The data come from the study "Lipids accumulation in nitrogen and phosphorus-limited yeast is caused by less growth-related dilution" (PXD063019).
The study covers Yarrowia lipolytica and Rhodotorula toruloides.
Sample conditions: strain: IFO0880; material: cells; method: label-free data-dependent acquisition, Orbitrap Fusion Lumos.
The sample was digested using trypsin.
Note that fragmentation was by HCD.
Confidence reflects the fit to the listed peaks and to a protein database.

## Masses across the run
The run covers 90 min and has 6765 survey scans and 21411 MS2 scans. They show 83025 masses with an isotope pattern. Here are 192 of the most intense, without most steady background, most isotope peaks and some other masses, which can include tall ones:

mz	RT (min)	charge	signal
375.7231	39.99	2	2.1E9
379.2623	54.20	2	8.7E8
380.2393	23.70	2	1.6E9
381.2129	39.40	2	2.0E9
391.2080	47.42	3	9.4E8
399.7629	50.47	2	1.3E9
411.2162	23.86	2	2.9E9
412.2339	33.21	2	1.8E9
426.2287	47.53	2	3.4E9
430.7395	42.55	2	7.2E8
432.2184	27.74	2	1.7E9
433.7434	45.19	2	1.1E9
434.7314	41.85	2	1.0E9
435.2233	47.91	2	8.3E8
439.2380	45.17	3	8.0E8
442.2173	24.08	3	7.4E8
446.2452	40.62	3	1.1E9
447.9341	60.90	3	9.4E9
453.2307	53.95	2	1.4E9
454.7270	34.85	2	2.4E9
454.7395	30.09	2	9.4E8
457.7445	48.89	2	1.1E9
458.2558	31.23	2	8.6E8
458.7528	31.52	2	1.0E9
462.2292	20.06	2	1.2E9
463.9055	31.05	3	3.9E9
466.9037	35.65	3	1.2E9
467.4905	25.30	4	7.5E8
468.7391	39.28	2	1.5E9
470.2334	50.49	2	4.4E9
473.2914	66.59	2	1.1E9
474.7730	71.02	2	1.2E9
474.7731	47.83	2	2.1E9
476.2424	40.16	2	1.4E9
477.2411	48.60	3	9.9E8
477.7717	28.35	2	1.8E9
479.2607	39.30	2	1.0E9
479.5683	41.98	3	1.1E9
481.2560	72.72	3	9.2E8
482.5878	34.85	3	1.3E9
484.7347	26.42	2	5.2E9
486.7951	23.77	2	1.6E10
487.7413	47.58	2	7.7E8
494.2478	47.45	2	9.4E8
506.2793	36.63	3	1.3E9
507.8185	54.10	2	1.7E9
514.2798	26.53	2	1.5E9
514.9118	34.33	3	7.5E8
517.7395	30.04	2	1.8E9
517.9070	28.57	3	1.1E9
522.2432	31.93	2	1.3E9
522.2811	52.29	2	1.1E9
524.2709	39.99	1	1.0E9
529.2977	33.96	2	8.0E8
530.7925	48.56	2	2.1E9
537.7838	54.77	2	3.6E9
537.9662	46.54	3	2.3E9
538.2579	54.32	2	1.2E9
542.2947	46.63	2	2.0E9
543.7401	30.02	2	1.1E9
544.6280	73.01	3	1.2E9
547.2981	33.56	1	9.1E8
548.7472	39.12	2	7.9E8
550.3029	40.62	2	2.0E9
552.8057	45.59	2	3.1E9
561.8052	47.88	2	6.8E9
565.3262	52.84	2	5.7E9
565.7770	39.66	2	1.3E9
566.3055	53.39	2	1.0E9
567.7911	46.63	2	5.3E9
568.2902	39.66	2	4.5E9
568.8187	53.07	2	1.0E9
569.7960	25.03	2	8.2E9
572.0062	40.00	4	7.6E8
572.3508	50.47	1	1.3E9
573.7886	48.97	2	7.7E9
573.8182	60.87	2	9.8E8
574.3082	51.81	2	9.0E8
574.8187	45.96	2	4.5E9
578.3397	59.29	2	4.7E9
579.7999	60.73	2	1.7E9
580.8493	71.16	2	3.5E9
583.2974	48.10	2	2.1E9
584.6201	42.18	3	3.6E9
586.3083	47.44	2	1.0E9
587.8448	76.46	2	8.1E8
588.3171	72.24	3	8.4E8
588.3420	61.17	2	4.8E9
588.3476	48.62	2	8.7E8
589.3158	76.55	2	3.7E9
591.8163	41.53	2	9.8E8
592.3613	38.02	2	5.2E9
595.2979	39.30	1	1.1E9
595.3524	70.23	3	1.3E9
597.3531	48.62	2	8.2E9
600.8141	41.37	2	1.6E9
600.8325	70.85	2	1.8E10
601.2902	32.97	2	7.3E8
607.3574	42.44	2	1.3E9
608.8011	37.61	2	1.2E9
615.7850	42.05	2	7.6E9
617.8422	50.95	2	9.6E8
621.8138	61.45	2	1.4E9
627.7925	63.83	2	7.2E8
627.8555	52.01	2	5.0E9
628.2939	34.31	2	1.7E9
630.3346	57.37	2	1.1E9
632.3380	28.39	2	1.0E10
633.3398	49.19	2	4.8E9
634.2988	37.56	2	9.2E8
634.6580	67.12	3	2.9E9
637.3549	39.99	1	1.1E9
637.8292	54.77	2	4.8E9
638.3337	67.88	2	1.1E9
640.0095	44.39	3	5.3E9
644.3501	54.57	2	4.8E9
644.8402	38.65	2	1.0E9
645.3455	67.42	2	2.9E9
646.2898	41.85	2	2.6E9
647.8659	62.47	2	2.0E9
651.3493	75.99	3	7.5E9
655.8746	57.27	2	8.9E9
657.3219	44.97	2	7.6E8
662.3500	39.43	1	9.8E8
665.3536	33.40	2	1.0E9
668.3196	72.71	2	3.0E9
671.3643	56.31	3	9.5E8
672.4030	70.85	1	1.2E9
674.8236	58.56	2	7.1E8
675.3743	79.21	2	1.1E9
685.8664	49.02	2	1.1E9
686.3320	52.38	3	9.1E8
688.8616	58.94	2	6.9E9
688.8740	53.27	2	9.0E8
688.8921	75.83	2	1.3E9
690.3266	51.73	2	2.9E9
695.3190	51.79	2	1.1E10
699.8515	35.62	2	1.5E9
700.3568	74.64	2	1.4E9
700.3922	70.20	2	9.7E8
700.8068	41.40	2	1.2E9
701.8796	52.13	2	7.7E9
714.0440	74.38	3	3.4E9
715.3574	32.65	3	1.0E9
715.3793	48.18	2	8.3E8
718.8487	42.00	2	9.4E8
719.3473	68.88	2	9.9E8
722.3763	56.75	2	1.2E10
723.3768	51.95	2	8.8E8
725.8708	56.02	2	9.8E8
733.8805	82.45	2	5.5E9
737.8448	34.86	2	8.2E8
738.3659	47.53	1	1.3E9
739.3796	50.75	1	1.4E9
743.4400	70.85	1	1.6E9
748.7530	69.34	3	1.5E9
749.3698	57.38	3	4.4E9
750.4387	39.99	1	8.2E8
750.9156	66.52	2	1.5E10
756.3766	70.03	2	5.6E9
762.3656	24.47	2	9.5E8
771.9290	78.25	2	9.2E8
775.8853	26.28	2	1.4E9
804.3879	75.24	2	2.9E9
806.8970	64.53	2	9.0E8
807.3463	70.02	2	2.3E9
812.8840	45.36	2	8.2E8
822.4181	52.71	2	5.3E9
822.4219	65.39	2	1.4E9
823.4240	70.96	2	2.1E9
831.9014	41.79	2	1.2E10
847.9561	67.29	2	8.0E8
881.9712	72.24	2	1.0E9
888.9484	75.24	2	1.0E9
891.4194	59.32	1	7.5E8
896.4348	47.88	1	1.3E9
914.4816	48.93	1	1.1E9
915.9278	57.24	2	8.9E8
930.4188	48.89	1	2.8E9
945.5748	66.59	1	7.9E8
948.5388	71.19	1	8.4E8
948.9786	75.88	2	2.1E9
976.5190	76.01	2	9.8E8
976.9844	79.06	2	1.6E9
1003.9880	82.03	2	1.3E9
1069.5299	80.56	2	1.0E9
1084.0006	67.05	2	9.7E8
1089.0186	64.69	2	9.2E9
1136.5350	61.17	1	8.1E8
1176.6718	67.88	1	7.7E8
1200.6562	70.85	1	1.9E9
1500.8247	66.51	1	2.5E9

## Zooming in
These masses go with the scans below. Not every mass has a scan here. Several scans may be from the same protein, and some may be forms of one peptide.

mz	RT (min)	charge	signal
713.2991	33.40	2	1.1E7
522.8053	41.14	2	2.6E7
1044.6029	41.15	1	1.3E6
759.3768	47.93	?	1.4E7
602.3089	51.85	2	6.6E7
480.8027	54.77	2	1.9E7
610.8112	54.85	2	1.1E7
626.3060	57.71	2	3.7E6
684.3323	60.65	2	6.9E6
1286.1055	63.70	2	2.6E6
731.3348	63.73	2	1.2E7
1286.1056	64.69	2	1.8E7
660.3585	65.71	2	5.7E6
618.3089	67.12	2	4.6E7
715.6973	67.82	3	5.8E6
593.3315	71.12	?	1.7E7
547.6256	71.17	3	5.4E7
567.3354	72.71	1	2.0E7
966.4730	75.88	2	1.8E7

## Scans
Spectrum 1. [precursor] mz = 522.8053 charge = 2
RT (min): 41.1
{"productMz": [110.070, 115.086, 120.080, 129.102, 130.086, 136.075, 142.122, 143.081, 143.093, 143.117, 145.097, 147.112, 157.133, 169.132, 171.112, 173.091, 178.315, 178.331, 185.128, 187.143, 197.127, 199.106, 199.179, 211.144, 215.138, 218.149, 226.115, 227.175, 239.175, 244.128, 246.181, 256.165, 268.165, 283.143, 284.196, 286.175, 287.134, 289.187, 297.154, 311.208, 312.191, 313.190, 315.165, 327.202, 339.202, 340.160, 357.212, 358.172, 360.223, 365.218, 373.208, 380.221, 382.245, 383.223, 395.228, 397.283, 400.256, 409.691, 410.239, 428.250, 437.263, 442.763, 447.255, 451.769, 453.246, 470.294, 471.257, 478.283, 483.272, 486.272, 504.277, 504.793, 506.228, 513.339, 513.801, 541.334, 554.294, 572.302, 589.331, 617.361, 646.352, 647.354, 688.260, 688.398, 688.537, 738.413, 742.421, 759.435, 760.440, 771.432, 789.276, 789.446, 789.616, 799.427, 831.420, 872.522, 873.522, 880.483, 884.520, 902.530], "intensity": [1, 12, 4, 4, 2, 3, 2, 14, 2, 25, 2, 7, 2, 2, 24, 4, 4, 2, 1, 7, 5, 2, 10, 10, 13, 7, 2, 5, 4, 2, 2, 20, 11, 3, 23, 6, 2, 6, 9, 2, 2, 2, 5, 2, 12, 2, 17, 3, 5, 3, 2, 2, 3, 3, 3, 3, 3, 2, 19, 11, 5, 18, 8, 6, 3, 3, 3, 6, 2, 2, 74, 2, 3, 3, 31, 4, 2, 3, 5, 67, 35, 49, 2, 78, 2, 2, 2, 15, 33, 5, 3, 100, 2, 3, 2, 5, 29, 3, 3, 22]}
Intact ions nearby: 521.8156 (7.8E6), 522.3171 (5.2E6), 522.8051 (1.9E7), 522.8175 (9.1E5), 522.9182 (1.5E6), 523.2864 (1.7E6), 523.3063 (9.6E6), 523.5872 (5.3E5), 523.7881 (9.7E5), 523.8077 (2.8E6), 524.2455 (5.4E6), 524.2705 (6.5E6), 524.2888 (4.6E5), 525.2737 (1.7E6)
Annotation:
y9: 789.45
y8: 688.40
y6: 504.28
y7: 617.36
parent-H2O++: 513.80
int(LG-CO): 143.12
int(LG): 171.11
y10: 902.53
b3: 256.17
b5-H2O: 410.24
y10-H2O++: 442.76
b4: 357.21
b2: 143.08
int(LT): 215.14
b4-H2O: 339.20
a2: 115.09
int(ALT-H2O): 268.17
b5: 428.25
y5: 447.26
y1: 147.11
y2: 218.15
int(LT-CO): 187.14
y11-H2O++: 478.28
y3: 289.19
int(ALT): 286.18
y10++: 451.77
y9-H2O: 771.43
y4: 360.22
int(LT-H2O): 197.13
y1-H2O: 129.10
int(TA): 173.09
b6: 541.33
a5: 400.26
y9++: 395.23
b11-H2O: 880.48
y10-H2O: 884.52
a6: 513.34
y6-NH3++: 244.13
b9-H2O: 738.41
int(AL-CO): 157.13
int(GSAA): 287.13
int(TA-CO): 145.10
y1-NH3: 130.09
int(AL): 185.13
Putative IDs:
1. AALTALGSAAAK, secure, 99%
From: Smarcc1 protein (FGENESH: predicted gene_6.185, A0A0K3CFQ6)

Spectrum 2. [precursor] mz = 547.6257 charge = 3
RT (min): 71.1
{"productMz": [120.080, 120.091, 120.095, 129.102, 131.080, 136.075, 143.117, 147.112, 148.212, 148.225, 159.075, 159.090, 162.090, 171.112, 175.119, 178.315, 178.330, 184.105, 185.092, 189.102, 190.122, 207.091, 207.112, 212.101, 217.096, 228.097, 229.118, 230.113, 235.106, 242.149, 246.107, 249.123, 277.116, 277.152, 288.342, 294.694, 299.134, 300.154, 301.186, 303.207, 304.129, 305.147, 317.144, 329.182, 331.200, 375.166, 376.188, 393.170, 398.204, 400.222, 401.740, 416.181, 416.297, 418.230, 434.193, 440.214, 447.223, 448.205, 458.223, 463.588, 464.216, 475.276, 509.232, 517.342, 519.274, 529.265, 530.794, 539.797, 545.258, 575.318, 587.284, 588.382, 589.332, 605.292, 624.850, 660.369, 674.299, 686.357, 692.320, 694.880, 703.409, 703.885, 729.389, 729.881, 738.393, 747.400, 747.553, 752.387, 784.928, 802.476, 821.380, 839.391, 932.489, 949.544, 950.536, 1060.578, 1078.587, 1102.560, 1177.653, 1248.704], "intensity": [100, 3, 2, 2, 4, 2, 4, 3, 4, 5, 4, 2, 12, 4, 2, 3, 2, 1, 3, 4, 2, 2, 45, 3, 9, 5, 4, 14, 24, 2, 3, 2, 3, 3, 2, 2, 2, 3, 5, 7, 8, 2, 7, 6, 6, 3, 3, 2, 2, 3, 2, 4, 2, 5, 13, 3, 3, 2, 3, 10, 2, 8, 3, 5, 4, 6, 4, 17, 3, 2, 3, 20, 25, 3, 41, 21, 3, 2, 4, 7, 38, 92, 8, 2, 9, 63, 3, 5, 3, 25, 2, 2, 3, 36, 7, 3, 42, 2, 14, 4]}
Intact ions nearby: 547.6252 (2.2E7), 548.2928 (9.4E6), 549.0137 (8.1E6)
Annotation:
F immonium: 120.08
y13++: 703.89
y14++: 747.40
a2: 207.11
y9: 1078.59
y11++: 624.85
y6: 703.41
y8: 949.54
y7: 802.48
y10++: 589.33
b2: 235.11
y12++: 660.37
y5: 588.38
y9++: 539.80
y10: 1177.65
int(SAA): 230.11
y14-H2O++: 738.39
b2-H2O: 217.10
b3-H2O: 304.13
y8++: 475.28
int(SSAA): 317.14
y13-H2O++: 694.88
int(SAAV): 329.18
y4: 517.34
int(SSA-H2O): 228.10
int(SA): 159.08
y9-H2O++: 530.79
b7: 692.32
int(AV-CO): 143.12
int(SA-CO): 131.08
int(VE): 229.12
int(AV): 171.11
y9-H2O: 1060.58
int(SSA): 246.11
int(EF): 277.12
int(SAA-H2O): 212.10
int(AVEF): 447.22
int(AVE): 300.15
y1: 147.11
int(VEF): 376.19
b4-H2O: 375.17
b8-H2O: 821.38
y7++: 401.74
y3: 416.30
b8: 839.39
y5++: 294.69
b5: 464.22
int(EF-CO): 249.12
int(AAV): 242.15
y1-H2O: 129.10
Putative IDs:
1. FSSAAVEFVDATLRK, secure, 99%
From: BY PROTMAP: gi|472585702|gb|EMS23253.1| mitogen-activated protein kinase kinase 1 [Rhodosporidium toruloides NP11] gi|647400611|emb|CDR46244.1| RHTO0S12e01992g1_1 [Rhodosporidium toruloides] (FGENESH: predicted gene_14.184, A0A0K3CP79)

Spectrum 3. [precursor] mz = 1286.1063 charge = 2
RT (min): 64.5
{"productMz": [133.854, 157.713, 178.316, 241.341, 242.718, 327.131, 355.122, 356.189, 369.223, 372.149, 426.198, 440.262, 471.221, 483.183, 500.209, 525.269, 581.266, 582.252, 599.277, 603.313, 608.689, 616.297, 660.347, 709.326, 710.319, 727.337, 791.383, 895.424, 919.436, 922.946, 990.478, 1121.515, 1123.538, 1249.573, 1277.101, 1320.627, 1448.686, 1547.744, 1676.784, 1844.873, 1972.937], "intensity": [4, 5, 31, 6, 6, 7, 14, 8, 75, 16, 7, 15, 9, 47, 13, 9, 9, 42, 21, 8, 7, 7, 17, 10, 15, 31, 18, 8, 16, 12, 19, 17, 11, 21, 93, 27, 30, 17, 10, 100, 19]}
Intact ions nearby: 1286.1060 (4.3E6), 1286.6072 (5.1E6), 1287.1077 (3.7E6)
Annotation:
y17: 1844.87
parent-H2O++: 1277.10
y3: 369.22
b5-NH3: 483.18
b6-NH3: 582.25
b7: 727.34
y13: 1448.69
y12: 1320.63
b6: 599.28
y11: 1249.57
y9: 990.48
y18: 1972.94
y7: 791.38
y6: 660.35
y14: 1547.74
y10: 1121.52
b4: 372.15
y8: 919.44
b7-NH3: 710.32
y4: 440.26
b4-NH3: 355.12
b5: 500.21
y17++: 922.95
b11: 1123.54
b7-H2O: 709.33
y15: 1676.78
b6-H2O: 581.27
int(PAEVQ): 525.27
b9: 895.42
y5: 603.31
int(QPAE): 426.20
Putative IDs:
1. QN(+0.98)GAQVQPAEVQAQMAQMGYAPPR, secure, 99%
From: Smarcc1 protein (FGENESH: predicted gene_6.185, A0A0K3CFQ6)

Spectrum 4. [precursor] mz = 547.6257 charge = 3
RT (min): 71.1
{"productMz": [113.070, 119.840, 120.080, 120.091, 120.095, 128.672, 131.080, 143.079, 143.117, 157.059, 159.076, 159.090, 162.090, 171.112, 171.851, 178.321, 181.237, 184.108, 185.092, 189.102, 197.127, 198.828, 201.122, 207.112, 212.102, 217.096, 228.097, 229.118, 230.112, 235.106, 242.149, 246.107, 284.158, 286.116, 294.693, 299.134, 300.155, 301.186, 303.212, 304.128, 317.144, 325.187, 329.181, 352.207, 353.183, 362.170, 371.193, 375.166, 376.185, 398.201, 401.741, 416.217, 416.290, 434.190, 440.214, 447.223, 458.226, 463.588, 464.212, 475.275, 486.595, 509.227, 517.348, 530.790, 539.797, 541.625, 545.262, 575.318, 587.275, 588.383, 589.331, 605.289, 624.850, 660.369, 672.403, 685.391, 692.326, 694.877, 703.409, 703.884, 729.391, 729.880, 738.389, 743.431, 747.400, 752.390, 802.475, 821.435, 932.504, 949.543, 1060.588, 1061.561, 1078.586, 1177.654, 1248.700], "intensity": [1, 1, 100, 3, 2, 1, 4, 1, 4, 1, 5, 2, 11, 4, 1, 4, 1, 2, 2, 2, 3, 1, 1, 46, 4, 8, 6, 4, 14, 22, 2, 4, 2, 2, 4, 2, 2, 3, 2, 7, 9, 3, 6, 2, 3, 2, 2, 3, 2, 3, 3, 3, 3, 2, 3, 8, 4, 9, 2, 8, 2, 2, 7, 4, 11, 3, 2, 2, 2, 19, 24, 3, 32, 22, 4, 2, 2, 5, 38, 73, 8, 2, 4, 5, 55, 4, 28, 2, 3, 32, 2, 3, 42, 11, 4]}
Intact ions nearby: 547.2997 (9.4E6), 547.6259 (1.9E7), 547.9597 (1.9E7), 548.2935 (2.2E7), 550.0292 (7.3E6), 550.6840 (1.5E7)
The same precursor as scan 2 and at about the same time. The peaks in common include that scan's y9, y9++, y10, y10++, y11++, y12++, y13++ and y14++.
Annotation:
F immonium: 120.08
y13++: 703.88
y14++: 747.40
a2: 207.11
y9: 1078.59
y6: 703.41
y11++: 624.85
y8: 949.54
y7: 802.48
y10++: 589.33
b2: 235.11
y12++: 660.37
y5: 588.38
int(SAA): 230.11
y9++: 539.80
y10: 1177.65
int(SSAA): 317.14
int(AVEF): 447.22
y8++: 475.28
b2-H2O: 217.10
b3-H2O: 304.13
y4: 517.35
int(SAAV): 329.18
int(SSA-H2O): 228.10
y13-H2O++: 694.88
int(SA): 159.08
int(SA-CO): 131.08
y11: 1248.70
int(SAA-H2O): 212.10
y9-H2O++: 530.79
int(AV-CO): 143.12
int(VE): 229.12
y14-H2O++: 738.39
y5++: 294.69
int(SSA): 246.11
int(AV): 171.11
b4-H2O: 375.17
y7++: 401.74
parent-H2O+++: 541.63
y9-NH3: 1061.56
int(AVE): 300.16
b7: 692.33
y6-H2O: 685.39
y6++: 352.21
int(AAV): 242.15
y2: 303.21
int(AAVE): 371.19
int(VEF): 376.19
b5: 464.21
int(FVD): 362.17
int(VE-CO): 201.12
int(AA): 143.08
Putative IDs:
1. FSSAAVEFVDATLRK, secure, 99%
From: BY PROTMAP: gi|472585702|gb|EMS23253.1| mitogen-activated protein kinase kinase 1 [Rhodosporidium toruloides NP11] gi|647400611|emb|CDR46244.1| RHTO0S12e01992g1_1 [Rhodosporidium toruloides] (FGENESH: predicted gene_14.184, A0A0K3CP79)

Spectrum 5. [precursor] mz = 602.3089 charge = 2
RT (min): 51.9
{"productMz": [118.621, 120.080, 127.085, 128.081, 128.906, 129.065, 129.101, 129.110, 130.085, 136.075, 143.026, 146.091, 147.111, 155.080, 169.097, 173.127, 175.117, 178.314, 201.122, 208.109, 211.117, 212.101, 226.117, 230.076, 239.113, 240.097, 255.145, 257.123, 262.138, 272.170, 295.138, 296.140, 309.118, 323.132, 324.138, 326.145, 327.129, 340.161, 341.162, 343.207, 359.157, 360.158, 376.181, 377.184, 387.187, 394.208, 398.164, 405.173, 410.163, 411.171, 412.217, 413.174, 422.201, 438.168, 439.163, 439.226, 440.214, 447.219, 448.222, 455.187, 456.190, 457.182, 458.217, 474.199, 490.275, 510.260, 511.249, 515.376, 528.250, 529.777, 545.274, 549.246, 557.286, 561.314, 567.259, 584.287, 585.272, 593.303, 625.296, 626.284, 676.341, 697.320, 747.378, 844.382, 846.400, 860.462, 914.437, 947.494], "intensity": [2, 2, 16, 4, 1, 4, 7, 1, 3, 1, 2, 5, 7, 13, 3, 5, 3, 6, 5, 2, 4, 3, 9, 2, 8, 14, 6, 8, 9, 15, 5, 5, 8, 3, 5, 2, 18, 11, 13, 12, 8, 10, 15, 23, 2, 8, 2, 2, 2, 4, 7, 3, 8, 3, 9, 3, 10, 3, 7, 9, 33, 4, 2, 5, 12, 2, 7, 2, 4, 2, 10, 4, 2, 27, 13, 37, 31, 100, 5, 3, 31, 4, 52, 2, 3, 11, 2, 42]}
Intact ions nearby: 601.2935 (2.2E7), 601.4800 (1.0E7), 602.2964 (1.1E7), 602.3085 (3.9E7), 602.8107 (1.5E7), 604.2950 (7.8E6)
Annotation:
parent-H2O++: 593.30
y7: 747.38
y9: 947.49
y6: 676.34
y5: 561.31
b3-NH3: 327.13
y2: 272.17
b2-NH3: 240.10
y4: 490.28
y3: 343.21
y8: 860.46
b4-NH3: 440.21
b2-H2O: 239.11
b2: 257.12
b5-NH3: 511.25
y2-NH3: 255.15
b6-H2O: 625.30
int(SL): 201.12
int(SL-CO): 173.13
b7-NH3: 697.32
y1: 175.12
b4-H2O: 439.23
int(AP): 169.10
b6-NH3: 626.28
int(SLAD): 387.19
b3-H2O: 326.15
b8-NH3: 844.38
b9-H2O: 914.44
F immonium: 120.08
int(ADAF): 405.17
b5-H2O: 510.26
Putative IDs:
1. QQSLADAFAPR, secure, 99%
From: Zn(2)-C6 fungal-type domain-containing protein (AAT19DRAFT_13257, A0A2T0AE02)

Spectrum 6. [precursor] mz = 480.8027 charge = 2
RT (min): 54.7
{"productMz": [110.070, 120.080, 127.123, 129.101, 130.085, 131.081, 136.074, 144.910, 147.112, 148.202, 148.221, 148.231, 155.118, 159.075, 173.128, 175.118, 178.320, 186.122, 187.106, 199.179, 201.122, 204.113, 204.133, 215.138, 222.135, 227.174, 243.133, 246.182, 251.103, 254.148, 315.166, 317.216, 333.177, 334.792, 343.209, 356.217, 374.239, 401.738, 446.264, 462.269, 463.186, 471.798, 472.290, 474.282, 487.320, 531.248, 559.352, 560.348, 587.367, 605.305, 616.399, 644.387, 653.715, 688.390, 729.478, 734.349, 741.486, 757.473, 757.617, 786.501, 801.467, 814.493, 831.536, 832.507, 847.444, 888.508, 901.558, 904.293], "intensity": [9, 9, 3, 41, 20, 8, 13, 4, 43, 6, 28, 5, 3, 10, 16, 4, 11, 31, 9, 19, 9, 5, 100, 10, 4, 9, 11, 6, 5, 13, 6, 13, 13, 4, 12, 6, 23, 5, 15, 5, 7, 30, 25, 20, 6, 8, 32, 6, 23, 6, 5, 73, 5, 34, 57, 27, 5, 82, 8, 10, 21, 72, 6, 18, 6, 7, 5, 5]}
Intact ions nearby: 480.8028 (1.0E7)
Annotation:
y2: 204.13
b7: 757.47
b6: 644.39
b8: 814.49
a7: 729.48
y1: 147.11
y1-H2O: 129.10
y2-H2O: 186.12
parent-H2O++: 471.80
parent-NH3++: 472.29
y4: 374.24
b5: 587.37
y1-NH3: 130.09
b4: 474.28
int(LI-CO): 199.18
y3: 317.22
a8: 786.50
int(LI): 227.17
F immonium: 120.08
y2-NH3: 187.11
y5: 487.32
Putative IDs:
1. RFGLIGLGK, probable, 95%
From: Uncharacterized protein (FGENESH: predicted gene_10.29, A0A0K3CQ80)

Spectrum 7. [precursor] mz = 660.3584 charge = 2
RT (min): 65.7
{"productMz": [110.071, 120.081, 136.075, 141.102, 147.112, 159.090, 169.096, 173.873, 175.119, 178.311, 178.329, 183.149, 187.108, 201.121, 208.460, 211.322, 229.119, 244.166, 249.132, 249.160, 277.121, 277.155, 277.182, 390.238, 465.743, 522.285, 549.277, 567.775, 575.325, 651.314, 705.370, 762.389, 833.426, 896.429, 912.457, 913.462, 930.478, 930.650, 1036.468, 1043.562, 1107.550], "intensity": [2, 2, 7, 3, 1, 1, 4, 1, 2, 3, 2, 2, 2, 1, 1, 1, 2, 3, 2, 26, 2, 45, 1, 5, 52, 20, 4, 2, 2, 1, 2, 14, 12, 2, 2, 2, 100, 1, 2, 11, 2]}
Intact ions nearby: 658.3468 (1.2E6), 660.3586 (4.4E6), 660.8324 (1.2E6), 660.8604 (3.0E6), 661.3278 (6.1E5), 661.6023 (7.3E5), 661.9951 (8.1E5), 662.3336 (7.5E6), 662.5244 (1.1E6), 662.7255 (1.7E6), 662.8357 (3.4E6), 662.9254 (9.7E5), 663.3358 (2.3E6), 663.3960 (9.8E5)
Annotation:
y9: 930.48
y9++: 465.74
b2: 277.16
a2: 249.16
y10++: 522.29
y7: 762.39
y8: 833.43
y10: 1043.56
Y immonium: 136.08
b3: 390.24
y4: 549.28
int(PA): 169.10
int(PA-CO): 141.10
y6: 705.37
y1: 175.12
int(VS): 187.11
W immonium: 159.09
Putative IDs:
1. LYLPAGGVSTWR, secure, 99%
From: FGENESH: predicted gene_4.13 protein (FGENESH: predicted gene_4.13, A0A0K3CGT2)

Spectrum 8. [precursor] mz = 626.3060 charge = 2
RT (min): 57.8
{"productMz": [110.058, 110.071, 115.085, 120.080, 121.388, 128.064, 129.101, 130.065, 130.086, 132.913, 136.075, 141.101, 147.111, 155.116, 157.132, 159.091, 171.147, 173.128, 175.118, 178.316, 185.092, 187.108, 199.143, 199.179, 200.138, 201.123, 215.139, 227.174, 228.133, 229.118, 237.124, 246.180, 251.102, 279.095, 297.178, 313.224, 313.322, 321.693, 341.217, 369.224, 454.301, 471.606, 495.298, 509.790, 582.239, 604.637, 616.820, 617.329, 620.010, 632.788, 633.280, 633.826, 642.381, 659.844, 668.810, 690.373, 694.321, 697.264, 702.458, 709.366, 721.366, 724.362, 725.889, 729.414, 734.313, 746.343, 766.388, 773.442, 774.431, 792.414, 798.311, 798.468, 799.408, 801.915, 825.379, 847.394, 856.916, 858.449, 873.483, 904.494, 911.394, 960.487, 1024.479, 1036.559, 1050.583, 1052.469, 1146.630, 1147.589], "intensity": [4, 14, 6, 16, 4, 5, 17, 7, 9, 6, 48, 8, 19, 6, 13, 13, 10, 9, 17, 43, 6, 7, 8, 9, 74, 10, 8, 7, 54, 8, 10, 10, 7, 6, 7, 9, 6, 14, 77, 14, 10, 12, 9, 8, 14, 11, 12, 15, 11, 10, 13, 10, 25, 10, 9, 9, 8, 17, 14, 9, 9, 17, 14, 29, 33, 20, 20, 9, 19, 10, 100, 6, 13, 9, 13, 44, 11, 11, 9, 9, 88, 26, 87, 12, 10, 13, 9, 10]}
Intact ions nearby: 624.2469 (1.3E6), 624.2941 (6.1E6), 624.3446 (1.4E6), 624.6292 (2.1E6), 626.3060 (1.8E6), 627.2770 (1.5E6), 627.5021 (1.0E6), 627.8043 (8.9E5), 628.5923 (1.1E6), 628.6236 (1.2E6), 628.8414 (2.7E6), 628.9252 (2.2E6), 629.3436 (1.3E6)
Annotation:
y6: 798.31
y7: 911.39
y8: 1024.48
b3: 341.22
a2: 200.14
b2: 228.13
y7-CH4SO: 847.39
y6-CH4SO: 734.31
y1: 175.12
y5: 697.26
y4: 582.24
b4: 454.30
a3: 313.22
Putative IDs:
1. NLLITDEM(+15.99)MR, uncertain, 50%
2. NLLITDEMM(+15.99)R, uncertain, 45%
The peaks do not settle the modification site.
From: T-complex protein 1 subunit zeta (AAT19DRAFT_10046, A0A2T0A1R3)

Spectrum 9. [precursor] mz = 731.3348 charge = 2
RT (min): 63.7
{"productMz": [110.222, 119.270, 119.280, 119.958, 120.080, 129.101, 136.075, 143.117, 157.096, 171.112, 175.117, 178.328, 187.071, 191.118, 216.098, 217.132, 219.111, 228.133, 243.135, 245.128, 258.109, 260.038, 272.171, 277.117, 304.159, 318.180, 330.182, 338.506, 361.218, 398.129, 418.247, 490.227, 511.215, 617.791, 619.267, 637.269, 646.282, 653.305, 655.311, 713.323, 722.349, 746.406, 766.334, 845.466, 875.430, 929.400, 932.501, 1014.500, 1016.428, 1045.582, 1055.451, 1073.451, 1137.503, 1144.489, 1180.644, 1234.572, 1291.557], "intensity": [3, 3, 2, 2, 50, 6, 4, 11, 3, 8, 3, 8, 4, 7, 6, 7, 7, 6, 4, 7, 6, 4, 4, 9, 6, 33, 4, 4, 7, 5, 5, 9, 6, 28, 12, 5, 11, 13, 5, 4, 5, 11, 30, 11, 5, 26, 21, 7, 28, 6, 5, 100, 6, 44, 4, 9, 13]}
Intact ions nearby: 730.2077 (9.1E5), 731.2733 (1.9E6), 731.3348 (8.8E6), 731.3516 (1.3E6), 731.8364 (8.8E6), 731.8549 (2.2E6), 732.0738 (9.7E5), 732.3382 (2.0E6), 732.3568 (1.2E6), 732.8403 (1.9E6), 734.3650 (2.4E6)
Annotation:
y9: 1073.45
F immonium: 120.08
y10: 1144.49
b3: 318.18
y6: 766.33
y8: 1016.43
y7: 929.40
y11: 1291.56
y5: 619.27
y11++: 646.28
a2: 143.12
y4: 490.23
int(FE): 277.12
b2: 171.11
int(FA-CO): 191.12
int(FA): 219.11
y2: 304.16
int(AGS): 216.10
y11-H2O++: 637.27
y9-H2O: 1055.45
Y immonium: 136.08
int(EG): 187.07
y1: 175.12
Putative IDs:
1. GLFAGSYFEGEER, secure, 99%
From: Uncharacterized protein (FGENESH: predicted gene_10.29, A0A0K3CQ80)

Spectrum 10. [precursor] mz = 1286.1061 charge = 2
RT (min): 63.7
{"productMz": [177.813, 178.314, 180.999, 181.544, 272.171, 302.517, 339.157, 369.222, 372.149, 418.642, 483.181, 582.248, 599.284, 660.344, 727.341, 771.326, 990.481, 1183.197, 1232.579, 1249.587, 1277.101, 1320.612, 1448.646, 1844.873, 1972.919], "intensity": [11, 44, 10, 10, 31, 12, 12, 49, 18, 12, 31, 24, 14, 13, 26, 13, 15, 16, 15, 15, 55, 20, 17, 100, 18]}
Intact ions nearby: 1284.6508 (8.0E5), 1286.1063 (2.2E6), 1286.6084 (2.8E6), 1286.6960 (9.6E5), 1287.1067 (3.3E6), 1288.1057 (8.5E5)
Same precursor as scan 3. Shared peaks include that scan's b7, y3, y6, y9, y11, y12, y17 and y18.
Annotation:
y17: 1844.87
parent-H2O++: 1277.10
y3: 369.22
y2: 272.17
b5-NH3: 483.18
b7: 727.34
b6-NH3: 582.25
y12: 1320.61
y18: 1972.92
b4: 372.15
y11: 1249.59
y9: 990.48
b6: 599.28
y6: 660.34
Putative IDs:
1. QN(+0.98)GAQVQPAEVQAQMAQMGYAPPR, probable, 90%
From: Smarcc1 protein (FGENESH: predicted gene_6.185, A0A0K3CFQ6)

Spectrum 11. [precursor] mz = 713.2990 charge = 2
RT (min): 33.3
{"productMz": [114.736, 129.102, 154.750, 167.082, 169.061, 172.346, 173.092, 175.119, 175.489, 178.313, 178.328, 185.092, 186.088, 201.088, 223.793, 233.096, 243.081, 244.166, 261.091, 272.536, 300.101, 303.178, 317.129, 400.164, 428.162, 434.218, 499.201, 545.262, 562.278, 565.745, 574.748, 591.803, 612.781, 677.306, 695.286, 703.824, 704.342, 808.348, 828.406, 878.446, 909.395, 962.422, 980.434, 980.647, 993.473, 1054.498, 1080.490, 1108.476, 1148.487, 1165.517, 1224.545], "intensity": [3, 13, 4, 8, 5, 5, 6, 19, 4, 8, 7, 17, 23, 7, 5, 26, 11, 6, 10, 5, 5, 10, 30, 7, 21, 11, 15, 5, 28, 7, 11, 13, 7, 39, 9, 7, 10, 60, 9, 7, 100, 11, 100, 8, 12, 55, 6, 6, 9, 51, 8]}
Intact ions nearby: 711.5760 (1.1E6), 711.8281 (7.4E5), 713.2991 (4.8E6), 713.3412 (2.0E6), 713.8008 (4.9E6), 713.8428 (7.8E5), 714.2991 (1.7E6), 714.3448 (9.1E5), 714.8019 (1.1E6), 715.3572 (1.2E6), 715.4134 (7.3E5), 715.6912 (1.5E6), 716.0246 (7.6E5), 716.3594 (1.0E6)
Annotation:
y8: 980.43
y7: 909.40
y6: 808.35
y10: 1165.52
y5: 677.31
int(MGQ): 317.13
y4: 562.28
a2: 233.10
int(GQ): 186.09
b4-H2O: 428.16
y1: 175.12
b5-H2O: 499.20
b2-H2O: 243.08
y8-H2O: 962.42
y10-NH3++: 574.75
y3: 434.22
b2: 261.09
y2: 303.18
y10-NH3: 1148.49
y9: 1108.48
int(AT): 173.09
b3-H2O: 300.10
Putative IDs:
1. EMGQATMDQMQR, secure, 99%
From: Uncharacterized protein (FGENESH: predicted gene_10.48, A0A0K3CLN6)

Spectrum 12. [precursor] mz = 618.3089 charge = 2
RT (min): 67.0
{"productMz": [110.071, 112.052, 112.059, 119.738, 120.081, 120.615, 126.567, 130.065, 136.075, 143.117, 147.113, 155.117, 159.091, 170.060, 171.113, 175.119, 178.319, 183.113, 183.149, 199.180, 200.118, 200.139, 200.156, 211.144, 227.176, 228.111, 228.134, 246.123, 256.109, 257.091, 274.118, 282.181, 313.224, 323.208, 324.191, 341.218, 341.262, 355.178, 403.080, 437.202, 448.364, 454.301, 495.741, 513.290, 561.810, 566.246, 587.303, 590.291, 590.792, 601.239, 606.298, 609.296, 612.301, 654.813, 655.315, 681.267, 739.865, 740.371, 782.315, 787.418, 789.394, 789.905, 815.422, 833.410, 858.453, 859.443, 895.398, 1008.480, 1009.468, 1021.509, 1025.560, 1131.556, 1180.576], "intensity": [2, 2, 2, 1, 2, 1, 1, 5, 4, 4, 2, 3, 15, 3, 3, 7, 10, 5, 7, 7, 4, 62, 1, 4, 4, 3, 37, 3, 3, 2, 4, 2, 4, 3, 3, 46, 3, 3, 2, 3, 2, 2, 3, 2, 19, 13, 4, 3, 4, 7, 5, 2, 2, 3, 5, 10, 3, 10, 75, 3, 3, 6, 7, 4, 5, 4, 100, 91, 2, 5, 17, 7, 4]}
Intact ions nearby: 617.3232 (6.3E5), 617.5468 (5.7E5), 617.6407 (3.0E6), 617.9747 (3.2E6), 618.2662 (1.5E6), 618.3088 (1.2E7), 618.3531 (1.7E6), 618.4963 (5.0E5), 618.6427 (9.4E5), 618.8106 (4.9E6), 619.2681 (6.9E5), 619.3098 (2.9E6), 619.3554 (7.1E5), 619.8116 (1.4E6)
Annotation:
y7: 895.40
y8: 1008.48
y6: 782.32
a2: 200.14
b3: 341.22
b2: 228.13
y4: 566.25
y5: 681.27
int(LL-CO): 199.18
y1: 175.12
a3: 313.22
int(LL): 227.18
y3: 437.20
b3-H2O: 323.21
b3-NH3: 324.19
y8-H2O++: 495.74
b4: 454.30
Putative IDs:
1. NLLITDEMMR, secure, 99%
From: T-complex protein 1 subunit zeta (AAT19DRAFT_10046, A0A2T0A1R3)

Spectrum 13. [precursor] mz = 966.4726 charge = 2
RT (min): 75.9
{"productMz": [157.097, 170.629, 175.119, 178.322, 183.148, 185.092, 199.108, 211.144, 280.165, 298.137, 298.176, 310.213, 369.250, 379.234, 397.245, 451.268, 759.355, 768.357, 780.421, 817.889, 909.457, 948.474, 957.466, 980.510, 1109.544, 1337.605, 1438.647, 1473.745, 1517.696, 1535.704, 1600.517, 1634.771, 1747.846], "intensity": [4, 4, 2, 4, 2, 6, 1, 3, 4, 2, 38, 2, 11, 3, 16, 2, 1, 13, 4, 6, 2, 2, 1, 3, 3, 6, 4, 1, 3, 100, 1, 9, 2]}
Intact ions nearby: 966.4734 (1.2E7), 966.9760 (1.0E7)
Annotation:
y12: 1535.70
b3: 298.18
b4: 397.25
y12++: 768.36
a4: 369.25
y13: 1634.77
b2: 185.09
y10: 1337.61
y13++: 817.89
a2: 157.10
b3-H2O: 280.17
y11: 1438.65
y6: 780.42
int(PI): 211.14
y12-H2O: 1517.70
y9: 1109.54
y8: 980.51
b4-H2O: 379.23
int(PI-CO): 183.15
y7: 909.46
y1: 175.12
int(PIV): 310.21
y14: 1747.85
y3: 451.27
y12-H2O++: 759.36
int(PT): 199.11
parent-H2O++: 957.47
Putative IDs:
1. SPIVPTC(+125.05)EAESLEIYR, secure, 99%
From: Uncharacterized protein (FGENESH: predicted gene_10.29, A0A0K3CQ80)

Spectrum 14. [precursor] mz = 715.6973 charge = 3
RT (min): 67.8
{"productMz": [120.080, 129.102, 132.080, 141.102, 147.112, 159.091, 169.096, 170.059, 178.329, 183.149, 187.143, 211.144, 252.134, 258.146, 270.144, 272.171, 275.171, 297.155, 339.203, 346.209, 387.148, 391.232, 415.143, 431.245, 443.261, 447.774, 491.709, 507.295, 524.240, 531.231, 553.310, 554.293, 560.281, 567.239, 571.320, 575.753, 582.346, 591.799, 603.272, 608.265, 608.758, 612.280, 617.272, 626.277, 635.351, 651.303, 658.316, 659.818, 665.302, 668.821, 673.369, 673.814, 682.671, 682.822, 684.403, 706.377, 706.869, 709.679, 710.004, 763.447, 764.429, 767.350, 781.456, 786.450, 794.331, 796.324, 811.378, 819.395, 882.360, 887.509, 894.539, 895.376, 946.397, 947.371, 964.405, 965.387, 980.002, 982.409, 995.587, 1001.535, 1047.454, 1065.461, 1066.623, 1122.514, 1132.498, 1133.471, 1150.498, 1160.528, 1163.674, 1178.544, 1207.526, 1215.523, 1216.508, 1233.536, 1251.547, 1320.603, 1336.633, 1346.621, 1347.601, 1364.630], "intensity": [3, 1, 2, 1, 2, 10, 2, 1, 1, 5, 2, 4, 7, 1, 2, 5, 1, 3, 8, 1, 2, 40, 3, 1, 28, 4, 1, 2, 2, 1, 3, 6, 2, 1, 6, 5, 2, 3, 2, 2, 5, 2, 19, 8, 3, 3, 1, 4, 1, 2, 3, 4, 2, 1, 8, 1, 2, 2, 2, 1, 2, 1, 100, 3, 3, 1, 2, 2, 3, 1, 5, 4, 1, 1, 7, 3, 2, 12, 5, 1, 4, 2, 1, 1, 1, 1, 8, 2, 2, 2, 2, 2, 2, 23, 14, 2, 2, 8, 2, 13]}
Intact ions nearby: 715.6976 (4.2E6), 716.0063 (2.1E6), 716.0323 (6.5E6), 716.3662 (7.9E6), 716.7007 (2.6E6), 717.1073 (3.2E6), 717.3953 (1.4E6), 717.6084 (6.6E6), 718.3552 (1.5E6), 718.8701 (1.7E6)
Annotation:
y7: 781.46
y7++: 391.23
y4: 443.26
b10-H2O: 1233.54
b10-H2O++: 617.27
b10: 1251.55
b11: 1364.63
b7: 982.41
W immonium: 159.09
b9: 1150.50
b11-H2O: 1346.62
y6: 684.40
b10++: 626.28
int(PLQ): 339.20
b7-H2O: 964.41
int(PAT-H2O): 252.13
y5: 571.32
y5-NH3: 554.29
y8: 894.54
y9: 995.59
b9++: 575.75
int(LP-CO): 183.15
int(LP): 211.14
y8++: 447.77
b11-H2O++: 673.81
b6: 895.38
int(PLQPAQ): 635.35
b2: 415.14
int(QPA): 297.16
b5: 794.33
y1: 147.11
a2: 387.15
int(PAT): 270.14
int(PA): 169.10
y11++: 582.35
y11: 1163.67
a11: 1336.63
y7-NH3: 764.43
int(PLQPA): 507.30
y17++: 980.00
b11++: 682.82
b8-H2O++: 531.23
y2: 275.17
y2-NH3: 258.15
int(PA-CO): 141.10
y3: 346.21
b7++: 491.71
y1-H2O: 129.10
y10: 1066.62
Putative IDs:
1. WC(+125.05)LEHTSPATLPLQPAQK, secure, 99%
From: Zn(2)-C6 fungal-type domain-containing protein (AAT19DRAFT_13257, A0A2T0AE02)

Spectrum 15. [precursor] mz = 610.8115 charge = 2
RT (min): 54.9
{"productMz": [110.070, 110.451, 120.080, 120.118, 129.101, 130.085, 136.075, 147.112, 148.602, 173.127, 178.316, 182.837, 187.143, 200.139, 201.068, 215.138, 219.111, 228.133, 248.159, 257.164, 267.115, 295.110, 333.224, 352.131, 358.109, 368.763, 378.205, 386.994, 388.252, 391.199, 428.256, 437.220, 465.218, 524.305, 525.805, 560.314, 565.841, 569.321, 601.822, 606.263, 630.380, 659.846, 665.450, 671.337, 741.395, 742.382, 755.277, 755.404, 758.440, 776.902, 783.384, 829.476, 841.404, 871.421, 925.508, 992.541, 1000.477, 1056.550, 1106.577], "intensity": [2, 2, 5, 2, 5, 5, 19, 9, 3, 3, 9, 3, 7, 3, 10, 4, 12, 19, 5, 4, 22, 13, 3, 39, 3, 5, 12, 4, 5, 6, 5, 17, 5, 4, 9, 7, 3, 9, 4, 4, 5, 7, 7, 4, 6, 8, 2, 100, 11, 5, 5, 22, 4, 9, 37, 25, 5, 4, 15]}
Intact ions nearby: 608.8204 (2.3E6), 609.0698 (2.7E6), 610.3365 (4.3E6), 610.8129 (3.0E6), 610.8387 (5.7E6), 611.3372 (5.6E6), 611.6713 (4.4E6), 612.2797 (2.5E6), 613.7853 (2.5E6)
Annotation:
y7: 755.40
b3: 352.13
y9: 925.51
a2: 267.12
Y immonium: 136.08
a4: 437.22
b2: 295.11
y7++: 378.21
b4: 465.22
y4: 428.26
y10: 1056.55
y2-NH3: 257.16
Putative IDs:
1. YMGLPTEGPVR selected as M+1, secure, 99%
From: Uncharacterized protein (AAT19DRAFT_12771, A0A2T0ACL7)

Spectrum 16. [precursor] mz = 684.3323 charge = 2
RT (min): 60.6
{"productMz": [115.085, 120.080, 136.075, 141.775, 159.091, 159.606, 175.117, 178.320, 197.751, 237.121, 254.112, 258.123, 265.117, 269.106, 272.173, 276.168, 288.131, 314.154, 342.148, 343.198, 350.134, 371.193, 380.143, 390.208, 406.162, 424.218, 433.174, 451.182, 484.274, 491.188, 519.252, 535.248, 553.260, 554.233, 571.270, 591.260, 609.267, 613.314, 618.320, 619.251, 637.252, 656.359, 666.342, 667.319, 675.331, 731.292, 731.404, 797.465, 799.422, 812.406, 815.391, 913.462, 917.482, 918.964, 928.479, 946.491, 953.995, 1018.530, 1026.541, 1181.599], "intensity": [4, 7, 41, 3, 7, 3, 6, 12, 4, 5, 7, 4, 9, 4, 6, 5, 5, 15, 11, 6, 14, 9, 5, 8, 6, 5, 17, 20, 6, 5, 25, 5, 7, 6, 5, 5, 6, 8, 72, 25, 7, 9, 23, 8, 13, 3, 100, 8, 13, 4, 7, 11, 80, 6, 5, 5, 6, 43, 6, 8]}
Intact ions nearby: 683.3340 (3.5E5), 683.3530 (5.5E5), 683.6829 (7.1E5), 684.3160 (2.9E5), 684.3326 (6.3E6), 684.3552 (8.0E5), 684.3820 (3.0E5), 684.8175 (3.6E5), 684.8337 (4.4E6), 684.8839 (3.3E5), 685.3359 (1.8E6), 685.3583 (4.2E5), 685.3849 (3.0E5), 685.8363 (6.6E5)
Annotation:
y6: 731.40
y7: 917.48
y5: 618.32
y8: 1018.53
Y immonium: 136.08
b5-H2O: 619.25
y4: 519.25
b4: 451.18
b4-H2O: 433.17
b3: 350.13
parent-H2O++: 675.33
int(YT): 265.12
y3: 390.21
y9: 1181.60
W immonium: 159.09
y1: 175.12
int(DYT): 380.14
int(YT-CO): 237.12
y2: 276.17
Putative IDs:
1. ADYTWIVENTR, secure, 99%
From: DNA ligase (FGENESH: predicted gene_2.459, A0A0K3C6X6)

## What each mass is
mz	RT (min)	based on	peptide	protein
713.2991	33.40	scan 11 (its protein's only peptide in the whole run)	EMGQATMDQMQR	Uncharacterized protein (A0A0K3CLN6) (rests on one peptide)
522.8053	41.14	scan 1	AALTALGSAAAK	Smarcc1 protein (A0A0K3CFQ6)
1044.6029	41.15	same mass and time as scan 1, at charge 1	AALTALGSAAAK	Smarcc1 protein (A0A0K3CFQ6)
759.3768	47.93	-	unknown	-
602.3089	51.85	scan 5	QQSLADAFAPR	Zn(2)-C6 fungal-type domain-containing protein (A0A2T0AE02)
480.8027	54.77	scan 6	RFGLIGLGK	Uncharacterized protein (A0A0K3CQ80)
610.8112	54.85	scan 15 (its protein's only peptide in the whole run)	YMGLPTEGPVR selected as M+1	Uncharacterized protein (A0A2T0ACL7) (rests on one peptide)
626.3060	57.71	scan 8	NLLITDEM(+15.99)MR (site uncertain)	T-complex protein 1 subunit zeta (A0A2T0A1R3)
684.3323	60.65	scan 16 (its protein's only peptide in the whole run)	ADYTWIVENTR	DNA ligase (A0A0K3C6X6) (rests on one peptide)
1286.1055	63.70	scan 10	QN(+0.98)GAQVQPAEVQAQMAQMGYAPPR	Smarcc1 protein (A0A0K3CFQ6)
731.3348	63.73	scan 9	GLFAGSYFEGEER	Uncharacterized protein (A0A0K3CQ80)
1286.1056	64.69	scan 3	QN(+0.98)GAQVQPAEVQAQMAQMGYAPPR	Smarcc1 protein (A0A0K3CFQ6)
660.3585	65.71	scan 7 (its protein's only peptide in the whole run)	LYLPAGGVSTWR	FGENESH: predicted gene_4.13 protein (A0A0K3CGT2) (rests on one peptide)
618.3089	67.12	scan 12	NLLITDEMMR	T-complex protein 1 subunit zeta (A0A2T0A1R3)
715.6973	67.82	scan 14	WC(+125.05)LEHTSPATLPLQPAQK	Zn(2)-C6 fungal-type domain-containing protein (A0A2T0AE02)
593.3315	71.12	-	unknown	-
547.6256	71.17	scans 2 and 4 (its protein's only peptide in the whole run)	FSSAAVEFVDATLRK	BY PROTMAP: gi|472585702|gb|EMS23253.1| mitogen-activated protein kinase kinase 1 [Rhodosporidium toruloides NP11] gi|647400611|emb|CDR46244.1| RHTO0S12e01992g1_1 [Rhodosporidium toruloides] (A0A0K3CP79) (rests on one peptide)
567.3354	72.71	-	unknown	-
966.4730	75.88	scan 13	SPIVPTC(+125.05)EAESLEIYR	Uncharacterized protein (A0A0K3CQ80)

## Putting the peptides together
- Scans 1, 3 and 10: 2 peptides of Smarcc1 protein (FGENESH: predicted gene_6.185, A0A0K3CFQ6). These scans cover residues 510-521 and 599-622 of its 643 residues.
- Scans 5 and 14: 2 peptides of Zn(2)-C6 fungal-type domain-containing protein (AAT19DRAFT_13257, A0A2T0AE02). These scans cover residues 179-189 and 441-458 of its 735 residues.
- Scans 6, 9 and 13: 3 peptides of Uncharacterized protein (FGENESH: predicted gene_10.29, A0A0K3CQ80). These scans cover residues 220-235, 291-303 and 471-479 of its 495 residues.